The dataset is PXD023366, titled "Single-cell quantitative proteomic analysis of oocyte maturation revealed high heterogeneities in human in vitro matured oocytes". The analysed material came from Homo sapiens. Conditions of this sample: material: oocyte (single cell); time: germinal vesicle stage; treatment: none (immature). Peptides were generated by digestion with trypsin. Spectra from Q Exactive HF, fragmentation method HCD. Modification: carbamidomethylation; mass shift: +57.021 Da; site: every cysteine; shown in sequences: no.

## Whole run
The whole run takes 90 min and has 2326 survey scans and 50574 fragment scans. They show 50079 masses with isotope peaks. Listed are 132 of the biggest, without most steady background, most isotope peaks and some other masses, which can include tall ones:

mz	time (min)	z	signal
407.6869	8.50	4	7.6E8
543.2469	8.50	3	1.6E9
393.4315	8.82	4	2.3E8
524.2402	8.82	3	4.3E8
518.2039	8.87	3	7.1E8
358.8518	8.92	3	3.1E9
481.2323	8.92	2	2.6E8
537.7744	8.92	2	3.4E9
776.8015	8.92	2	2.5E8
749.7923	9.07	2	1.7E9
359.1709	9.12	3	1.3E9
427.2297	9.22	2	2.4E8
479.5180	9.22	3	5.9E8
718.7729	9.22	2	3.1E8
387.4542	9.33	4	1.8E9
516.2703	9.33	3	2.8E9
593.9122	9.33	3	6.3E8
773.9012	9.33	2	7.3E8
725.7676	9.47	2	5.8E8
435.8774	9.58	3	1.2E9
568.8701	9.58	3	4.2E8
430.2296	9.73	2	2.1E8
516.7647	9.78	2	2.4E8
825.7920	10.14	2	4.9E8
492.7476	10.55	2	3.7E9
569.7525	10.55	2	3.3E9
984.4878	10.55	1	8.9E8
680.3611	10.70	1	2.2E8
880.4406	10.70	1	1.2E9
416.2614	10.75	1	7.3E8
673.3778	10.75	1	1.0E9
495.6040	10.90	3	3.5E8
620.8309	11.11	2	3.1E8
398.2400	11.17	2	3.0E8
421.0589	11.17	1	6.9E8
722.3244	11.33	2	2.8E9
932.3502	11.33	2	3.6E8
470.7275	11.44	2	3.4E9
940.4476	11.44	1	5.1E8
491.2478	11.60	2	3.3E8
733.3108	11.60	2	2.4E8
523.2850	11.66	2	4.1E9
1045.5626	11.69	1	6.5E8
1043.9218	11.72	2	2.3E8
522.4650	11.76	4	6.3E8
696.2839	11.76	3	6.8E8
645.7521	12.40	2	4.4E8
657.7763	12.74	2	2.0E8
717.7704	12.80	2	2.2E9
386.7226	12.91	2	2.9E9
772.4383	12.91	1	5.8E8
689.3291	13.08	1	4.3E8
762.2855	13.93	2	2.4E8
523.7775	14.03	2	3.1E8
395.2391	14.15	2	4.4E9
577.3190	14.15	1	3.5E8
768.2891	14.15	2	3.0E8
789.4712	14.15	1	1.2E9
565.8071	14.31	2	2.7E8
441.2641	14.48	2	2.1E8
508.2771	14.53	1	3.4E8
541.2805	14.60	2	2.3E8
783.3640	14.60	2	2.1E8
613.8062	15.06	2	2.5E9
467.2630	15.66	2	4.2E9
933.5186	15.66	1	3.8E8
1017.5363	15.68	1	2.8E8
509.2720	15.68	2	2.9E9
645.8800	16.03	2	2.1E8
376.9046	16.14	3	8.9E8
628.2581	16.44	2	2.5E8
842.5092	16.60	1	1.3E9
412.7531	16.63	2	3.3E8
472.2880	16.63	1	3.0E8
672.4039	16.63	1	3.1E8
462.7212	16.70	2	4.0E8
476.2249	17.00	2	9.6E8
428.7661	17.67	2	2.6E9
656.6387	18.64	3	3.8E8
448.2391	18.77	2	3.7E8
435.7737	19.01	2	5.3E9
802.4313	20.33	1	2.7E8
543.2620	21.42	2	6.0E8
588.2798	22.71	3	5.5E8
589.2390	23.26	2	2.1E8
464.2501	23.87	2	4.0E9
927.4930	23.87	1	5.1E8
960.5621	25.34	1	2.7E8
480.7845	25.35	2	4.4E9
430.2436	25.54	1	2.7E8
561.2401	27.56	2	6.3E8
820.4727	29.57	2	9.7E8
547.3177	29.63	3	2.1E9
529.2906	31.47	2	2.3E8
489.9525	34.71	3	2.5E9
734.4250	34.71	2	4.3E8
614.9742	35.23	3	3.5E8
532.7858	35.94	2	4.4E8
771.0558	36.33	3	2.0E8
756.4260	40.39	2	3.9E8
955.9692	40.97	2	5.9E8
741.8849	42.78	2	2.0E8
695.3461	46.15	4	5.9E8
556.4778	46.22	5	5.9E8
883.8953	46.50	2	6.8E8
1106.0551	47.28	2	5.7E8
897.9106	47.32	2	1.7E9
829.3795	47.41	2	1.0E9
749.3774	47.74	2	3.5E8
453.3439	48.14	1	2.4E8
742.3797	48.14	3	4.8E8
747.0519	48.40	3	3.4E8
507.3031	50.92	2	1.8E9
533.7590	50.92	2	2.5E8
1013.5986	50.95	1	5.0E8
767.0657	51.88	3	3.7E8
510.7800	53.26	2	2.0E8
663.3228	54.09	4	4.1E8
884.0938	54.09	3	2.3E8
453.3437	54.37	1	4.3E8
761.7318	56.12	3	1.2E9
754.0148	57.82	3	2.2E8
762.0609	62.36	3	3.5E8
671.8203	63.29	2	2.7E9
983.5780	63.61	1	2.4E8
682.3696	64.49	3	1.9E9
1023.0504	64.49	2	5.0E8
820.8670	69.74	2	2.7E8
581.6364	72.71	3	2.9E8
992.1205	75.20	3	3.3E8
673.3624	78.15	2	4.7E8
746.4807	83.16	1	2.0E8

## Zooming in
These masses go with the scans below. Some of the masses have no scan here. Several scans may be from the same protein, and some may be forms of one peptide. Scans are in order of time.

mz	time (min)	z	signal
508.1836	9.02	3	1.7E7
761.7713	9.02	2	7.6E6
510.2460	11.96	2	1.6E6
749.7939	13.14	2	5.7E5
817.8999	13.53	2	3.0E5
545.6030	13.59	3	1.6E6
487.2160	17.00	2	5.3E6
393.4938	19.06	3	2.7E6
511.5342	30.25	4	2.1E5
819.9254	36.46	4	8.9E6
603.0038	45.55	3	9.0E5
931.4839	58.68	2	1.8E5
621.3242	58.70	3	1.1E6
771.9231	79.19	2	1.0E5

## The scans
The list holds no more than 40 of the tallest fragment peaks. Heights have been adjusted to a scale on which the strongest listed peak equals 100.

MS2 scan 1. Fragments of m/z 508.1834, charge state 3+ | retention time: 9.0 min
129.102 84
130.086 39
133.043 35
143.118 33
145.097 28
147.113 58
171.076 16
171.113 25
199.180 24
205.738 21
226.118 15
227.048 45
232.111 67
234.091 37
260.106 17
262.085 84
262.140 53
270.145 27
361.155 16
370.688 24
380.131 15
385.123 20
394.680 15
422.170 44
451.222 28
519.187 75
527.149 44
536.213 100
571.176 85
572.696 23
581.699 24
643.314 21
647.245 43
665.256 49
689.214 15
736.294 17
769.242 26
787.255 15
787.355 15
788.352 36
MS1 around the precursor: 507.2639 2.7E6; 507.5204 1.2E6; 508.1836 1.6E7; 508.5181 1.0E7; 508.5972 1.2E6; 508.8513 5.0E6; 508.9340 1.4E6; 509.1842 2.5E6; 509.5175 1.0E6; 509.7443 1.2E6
Proposed sequence: TCVADESAENCDK, carrying an aluminium ion in place of three protons (+23.958 Da) at an undetermined site (very likely)
Assigned peaks: 129.102 = y1-H2O; 130.086 = y1-NH3; 133.043 = Imm-C(cam); 143.118 = int VA-CO; 147.113 = y1; 171.113 = int VA; 232.111 = int CV-CO; 234.091 = a2; 260.106 = int CV; 262.085 = b2; 262.140 = y2; 361.155 = b3; 422.170 = y3; 519.187 = y4-NH3; 536.213 = y4; 571.176 = b5; 572.696 = y10-H2O 2+; 581.699 = y10 2+; 647.245 = y5-H2O; 665.256 = y5; 736.294 = y6; 769.242 = b7-H2O; 787.255 = b7

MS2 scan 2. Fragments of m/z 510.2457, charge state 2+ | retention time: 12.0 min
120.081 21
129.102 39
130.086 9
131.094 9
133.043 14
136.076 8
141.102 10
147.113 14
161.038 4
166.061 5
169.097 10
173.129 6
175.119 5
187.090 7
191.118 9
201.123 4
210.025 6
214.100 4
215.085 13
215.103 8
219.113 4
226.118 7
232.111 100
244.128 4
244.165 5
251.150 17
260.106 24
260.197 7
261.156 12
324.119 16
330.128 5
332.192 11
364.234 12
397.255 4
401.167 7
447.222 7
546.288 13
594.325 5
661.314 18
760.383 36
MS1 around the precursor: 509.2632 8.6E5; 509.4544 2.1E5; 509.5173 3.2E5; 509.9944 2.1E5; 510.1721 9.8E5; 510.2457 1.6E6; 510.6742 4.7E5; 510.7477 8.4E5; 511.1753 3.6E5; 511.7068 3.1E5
Proposed sequence: CVVDVDANK (near certain)
Assigned peaks: 129.102 = y1-H2O; 130.086 = y1-NH3; 133.043 = a1; 147.113 = y1; 215.103 = int VD; 232.111 = a2; 244.128 = y2-NH3; 260.106 = b2; 261.156 = y2; 330.128 = int DVD; 332.192 = y3; 401.167 = int DVDA; 447.222 = y4; 546.288 = y5; 661.314 = y6; 760.383 = y7

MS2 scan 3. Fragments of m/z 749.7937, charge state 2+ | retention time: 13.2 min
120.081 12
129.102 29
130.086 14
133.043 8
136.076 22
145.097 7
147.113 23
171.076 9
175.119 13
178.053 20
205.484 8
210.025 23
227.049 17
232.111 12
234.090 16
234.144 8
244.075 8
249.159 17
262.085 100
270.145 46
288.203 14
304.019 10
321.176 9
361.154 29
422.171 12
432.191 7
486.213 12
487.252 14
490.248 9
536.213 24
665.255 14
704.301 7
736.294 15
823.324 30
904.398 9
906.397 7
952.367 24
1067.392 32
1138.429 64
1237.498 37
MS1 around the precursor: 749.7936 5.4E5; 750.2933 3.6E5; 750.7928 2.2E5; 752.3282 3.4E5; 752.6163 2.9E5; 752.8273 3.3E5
Relative to scan 1, this peptide measures about 23.96 Da lighter. Shared peaks include scan 1's b2, b3, y1, y3, y4, y5 and y6.
Proposed sequence: TCVADESAENCDK (near certain)
Assigned peaks: 129.102 = y1-H2O; 130.086 = y1-NH3; 133.043 = Imm-C(cam); 147.113 = y1; 234.090 = a2; 244.075 = b2-H2O; 262.085 = b2; 361.154 = b3; 422.171 = y3; 432.191 = b4; 536.213 = y4; 665.255 = y5; 736.294 = y6; 823.324 = y7; 952.367 = y8; 1067.392 = y9; 1138.429 = y10; 1237.498 = y11

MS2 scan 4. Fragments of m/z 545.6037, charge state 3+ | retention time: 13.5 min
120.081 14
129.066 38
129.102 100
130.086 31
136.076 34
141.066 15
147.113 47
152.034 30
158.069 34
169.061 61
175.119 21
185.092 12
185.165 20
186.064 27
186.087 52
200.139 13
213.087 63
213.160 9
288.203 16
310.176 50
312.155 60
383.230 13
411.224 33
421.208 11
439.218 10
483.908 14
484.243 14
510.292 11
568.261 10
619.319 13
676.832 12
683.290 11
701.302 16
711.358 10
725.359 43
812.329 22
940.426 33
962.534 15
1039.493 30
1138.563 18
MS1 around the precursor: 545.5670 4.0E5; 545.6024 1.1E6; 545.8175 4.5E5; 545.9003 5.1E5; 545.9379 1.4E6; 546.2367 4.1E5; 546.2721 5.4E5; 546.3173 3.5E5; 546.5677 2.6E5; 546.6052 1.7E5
Proposed sequence: GQPDVVVKEDEEYK (near certain)
Assigned peaks: 129.102 = y1-H2O; 130.086 = y1-NH3; 136.076 = Imm-Y; 147.113 = y1; 169.061 = b2-NH3; 185.092 = int PD-CO; 186.087 = b2; 213.087 = int PD; 310.176 = y2; 312.155 = int PDV; 411.224 = int PDVV; 421.208 = y3-H2O; 439.218 = y3; 483.908 = y12 3+; 484.243 = y12 3+ M+1; 510.292 = int PDVVV; 568.261 = y4; 619.319 = y10 2+; 676.832 = y11 2+; 683.290 = y5; 725.359 = y12 2+; 812.329 = y6; 940.426 = y7; 1039.493 = y8; 1138.563 = y9

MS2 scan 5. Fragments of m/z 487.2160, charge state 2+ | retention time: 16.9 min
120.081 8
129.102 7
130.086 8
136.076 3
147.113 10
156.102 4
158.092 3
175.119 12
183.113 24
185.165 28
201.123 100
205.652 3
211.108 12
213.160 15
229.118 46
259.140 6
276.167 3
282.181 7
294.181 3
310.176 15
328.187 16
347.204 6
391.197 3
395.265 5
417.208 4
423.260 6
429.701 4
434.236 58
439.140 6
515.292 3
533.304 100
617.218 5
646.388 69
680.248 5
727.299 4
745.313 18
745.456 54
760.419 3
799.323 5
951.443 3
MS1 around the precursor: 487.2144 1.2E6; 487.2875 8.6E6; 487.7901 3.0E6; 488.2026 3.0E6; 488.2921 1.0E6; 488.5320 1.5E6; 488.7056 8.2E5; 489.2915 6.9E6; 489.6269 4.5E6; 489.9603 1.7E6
Proposed sequence: DLGEENFK and a sodium ion in place of a proton (+21.982 Da), position not fixed by the fragments (very likely)
Assigned peaks: 120.081 = Imm-F; 129.102 = y1-H2O; 130.086 = y1-NH3; 147.113 = y1; 201.123 = a2; 211.108 = b2-H2O; 229.118 = b2; 294.181 = y2; 391.197 = y3-NH3; 429.701 = y7 2+; 680.248 = b6; 727.299 = y6-H2O; 745.313 = y6

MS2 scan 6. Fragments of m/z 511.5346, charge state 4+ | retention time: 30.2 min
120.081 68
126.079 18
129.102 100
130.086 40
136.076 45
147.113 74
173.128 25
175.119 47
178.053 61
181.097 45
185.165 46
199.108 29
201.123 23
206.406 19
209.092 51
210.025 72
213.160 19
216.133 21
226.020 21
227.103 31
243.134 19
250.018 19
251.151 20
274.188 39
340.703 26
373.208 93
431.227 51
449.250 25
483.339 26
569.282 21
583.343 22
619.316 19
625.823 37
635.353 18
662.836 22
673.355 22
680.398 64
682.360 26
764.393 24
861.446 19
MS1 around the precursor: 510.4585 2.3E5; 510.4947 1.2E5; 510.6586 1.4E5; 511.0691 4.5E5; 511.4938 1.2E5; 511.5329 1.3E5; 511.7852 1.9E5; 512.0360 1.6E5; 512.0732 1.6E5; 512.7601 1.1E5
Proposed sequence: SKLEESQPTHLIPPLPEK (very likely)
Assigned peaks: 129.102 = y1-H2O; 130.086 = y1-NH3; 147.113 = y1; 199.108 = b2-NH3; 216.133 = b2; 340.703 = y6 2+; 373.208 = y3; 449.250 = int PTHL; 569.282 = b10 2+; 583.343 = y5; 625.823 = b11 2+; 673.355 = b12-H2O 2+; 680.398 = y6; 682.360 = b12 2+

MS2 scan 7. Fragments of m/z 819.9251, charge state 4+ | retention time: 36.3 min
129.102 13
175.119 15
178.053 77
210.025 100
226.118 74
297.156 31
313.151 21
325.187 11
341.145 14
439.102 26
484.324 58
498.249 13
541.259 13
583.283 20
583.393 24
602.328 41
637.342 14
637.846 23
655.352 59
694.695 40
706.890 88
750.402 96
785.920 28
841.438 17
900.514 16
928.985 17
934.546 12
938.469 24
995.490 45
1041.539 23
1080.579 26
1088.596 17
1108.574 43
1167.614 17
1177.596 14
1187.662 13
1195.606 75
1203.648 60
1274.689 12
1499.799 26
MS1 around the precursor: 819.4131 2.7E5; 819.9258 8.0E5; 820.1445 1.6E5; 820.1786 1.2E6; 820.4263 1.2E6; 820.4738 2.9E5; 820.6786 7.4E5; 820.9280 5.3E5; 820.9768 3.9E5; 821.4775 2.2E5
Proposed sequence: no confident match

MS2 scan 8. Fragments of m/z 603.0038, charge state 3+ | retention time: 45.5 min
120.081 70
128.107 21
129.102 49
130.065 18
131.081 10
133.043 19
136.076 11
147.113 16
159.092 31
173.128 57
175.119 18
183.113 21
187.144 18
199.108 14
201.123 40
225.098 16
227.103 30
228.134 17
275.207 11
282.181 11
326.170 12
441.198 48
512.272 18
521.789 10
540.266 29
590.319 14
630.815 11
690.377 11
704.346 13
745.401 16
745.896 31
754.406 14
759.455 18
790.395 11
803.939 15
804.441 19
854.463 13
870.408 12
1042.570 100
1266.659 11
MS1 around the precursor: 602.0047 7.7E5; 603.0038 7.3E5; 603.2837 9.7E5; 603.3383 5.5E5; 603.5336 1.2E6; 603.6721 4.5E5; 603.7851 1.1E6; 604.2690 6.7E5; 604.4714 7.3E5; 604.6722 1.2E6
Proposed sequence: VTVQLSHPADMQLVLR (near certain)
Assigned peaks: 173.128 = a2; 175.119 = y1; 183.113 = b2-H2O; 201.123 = b2; 225.098 = int SH; 228.134 = int VQ; 282.181 = b3-H2O; 521.789 = y9 2+; 590.319 = y10 2+; 690.377 = y12 2+; 745.401 = y13-H2O 2+; 745.896 = y13-NH3 2+; 754.406 = y13 2+; 759.455 = y6; 803.939 = y14 2+; 804.441 = y14 2+ M+1; 854.463 = y15 2+; 1042.570 = y9; 1266.659 = y11

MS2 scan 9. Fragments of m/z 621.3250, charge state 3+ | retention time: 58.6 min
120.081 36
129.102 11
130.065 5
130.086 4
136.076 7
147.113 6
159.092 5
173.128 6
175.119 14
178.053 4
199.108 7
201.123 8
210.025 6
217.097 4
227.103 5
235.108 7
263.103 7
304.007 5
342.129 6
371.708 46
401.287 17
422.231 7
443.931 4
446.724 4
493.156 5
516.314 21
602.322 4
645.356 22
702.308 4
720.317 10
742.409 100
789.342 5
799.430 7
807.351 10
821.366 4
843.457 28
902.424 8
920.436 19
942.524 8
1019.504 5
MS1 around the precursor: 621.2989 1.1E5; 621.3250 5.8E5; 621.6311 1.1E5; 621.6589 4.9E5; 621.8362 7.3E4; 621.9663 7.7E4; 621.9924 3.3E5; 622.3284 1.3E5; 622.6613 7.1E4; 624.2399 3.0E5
Proposed sequence: FDDDKVSIVTPEDILR (near certain)
Assigned peaks: 120.081 = Imm-F; 173.128 = int SI-CO; 175.119 = y1; 199.108 = int TP; 201.123 = int SI; 227.103 = int PE; 235.108 = a2; 263.103 = b2; 342.129 = int PED; 371.708 = y6 2+; 401.287 = y3; 422.231 = y7 2+; 493.156 = b4; 516.314 = y4; 645.356 = y5; 702.308 = b6-H2O; 720.317 = b6; 742.409 = y6; 789.342 = b7-H2O; 807.351 = b7; 843.457 = y7; 902.424 = b8-H2O; 920.436 = b8; 942.524 = y8; 1019.504 = b9

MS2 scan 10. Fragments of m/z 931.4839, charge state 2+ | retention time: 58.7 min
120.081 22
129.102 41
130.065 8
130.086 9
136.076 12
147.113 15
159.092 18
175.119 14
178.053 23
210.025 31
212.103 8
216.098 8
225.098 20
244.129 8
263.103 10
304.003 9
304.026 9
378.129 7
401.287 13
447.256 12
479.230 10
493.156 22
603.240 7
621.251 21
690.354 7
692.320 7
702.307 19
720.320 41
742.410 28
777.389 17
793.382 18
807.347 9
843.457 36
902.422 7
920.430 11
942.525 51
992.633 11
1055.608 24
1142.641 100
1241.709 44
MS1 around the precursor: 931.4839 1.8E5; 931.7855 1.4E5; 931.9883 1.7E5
Same neutral mass as scan 9, at another charge and at about the same time. The peaks in common include that scan's b6, b7, b8, y1, y3, y6, y7 and y8.
Proposed sequence: FDDDKVSIVTPEDILR (near certain)
Assigned peaks: 120.081 = Imm-F; 175.119 = y1; 244.129 = int DK; 263.103 = b2; 378.129 = b3; 401.287 = y3; 493.156 = b4; 603.240 = b5-H2O; 621.251 = b5; 692.320 = a6; 702.307 = b6-H2O; 720.320 = b6; 742.410 = y6; 807.347 = b7; 843.457 = y7; 902.422 = b8-H2O; 920.430 = b8; 942.525 = y8; 1055.608 = y9; 1142.641 = y10; 1241.709 = y11

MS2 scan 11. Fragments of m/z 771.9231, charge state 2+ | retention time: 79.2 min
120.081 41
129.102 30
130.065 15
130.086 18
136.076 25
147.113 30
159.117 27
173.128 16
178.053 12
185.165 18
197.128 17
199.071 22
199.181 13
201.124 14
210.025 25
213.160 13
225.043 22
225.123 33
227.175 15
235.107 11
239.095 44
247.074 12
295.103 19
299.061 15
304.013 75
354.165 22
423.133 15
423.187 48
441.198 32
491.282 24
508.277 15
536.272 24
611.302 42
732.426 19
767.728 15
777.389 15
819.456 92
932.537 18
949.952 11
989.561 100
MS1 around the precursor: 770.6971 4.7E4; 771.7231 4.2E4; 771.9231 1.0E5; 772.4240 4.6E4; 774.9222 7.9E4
Proposed sequence: [-17.0265]-QLESLGISLQSSGIK (near certain)
Assigned peaks: 129.102 = y1-H2O; 130.086 = y1-NH3; 147.113 = y1; 173.128 = int SL-CO; 197.128 = a2; 201.124 = int SL; 225.123 = b2; 354.165 = b3; 423.187 = b4-H2O; 441.198 = b4; 491.282 = y5; 536.272 = b5-H2O; 611.302 = b6; 732.426 = y7; 819.456 = y8; 932.537 = y9; 989.561 = y10

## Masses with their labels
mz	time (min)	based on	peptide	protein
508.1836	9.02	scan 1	TCVADESAENCDK plus an aluminium ion in place of three protons (+23.958 Da), site not determined	ALB
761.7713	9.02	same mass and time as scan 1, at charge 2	TCVADESAENCDK plus an aluminium ion in place of three protons (+23.958 Da), site not determined	ALB
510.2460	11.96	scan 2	CVVDVDANK	KIF13B
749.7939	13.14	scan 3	TCVADESAENCDK	ALB
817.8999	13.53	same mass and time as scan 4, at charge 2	GQPDVVVKEDEEYK	ACAT1
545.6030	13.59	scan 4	GQPDVVVKEDEEYK	ACAT1
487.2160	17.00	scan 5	DLGEENFK with a sodium ion in place of a proton (+21.982 Da) (unlocalised)	ALB
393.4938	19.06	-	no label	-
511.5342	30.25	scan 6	SKLEESQPTHLIPPLPEK	SNX30
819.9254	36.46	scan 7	no label	-
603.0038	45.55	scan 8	VTVQLSHPADMQLVLR	KIF13B
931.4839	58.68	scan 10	FDDDKVSIVTPEDILR	USP14
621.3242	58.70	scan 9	FDDDKVSIVTPEDILR	USP14
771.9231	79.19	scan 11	[-17.0265]-QLESLGISLQSSGIK	KIF13B

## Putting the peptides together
- Scans 1, 3 and 5: 2 peptides of Albumin (ALB, P02768). These scans cover residues 37-44 and 76-88 of its 609 residues.
- Scans 2, 8 and 11: 3 peptides of Kinesin-like protein KIF13B (KIF13B, Q9NQT8). These scans cover residues 26-34, 428-442 and 1253-1268 of its 1826 residues.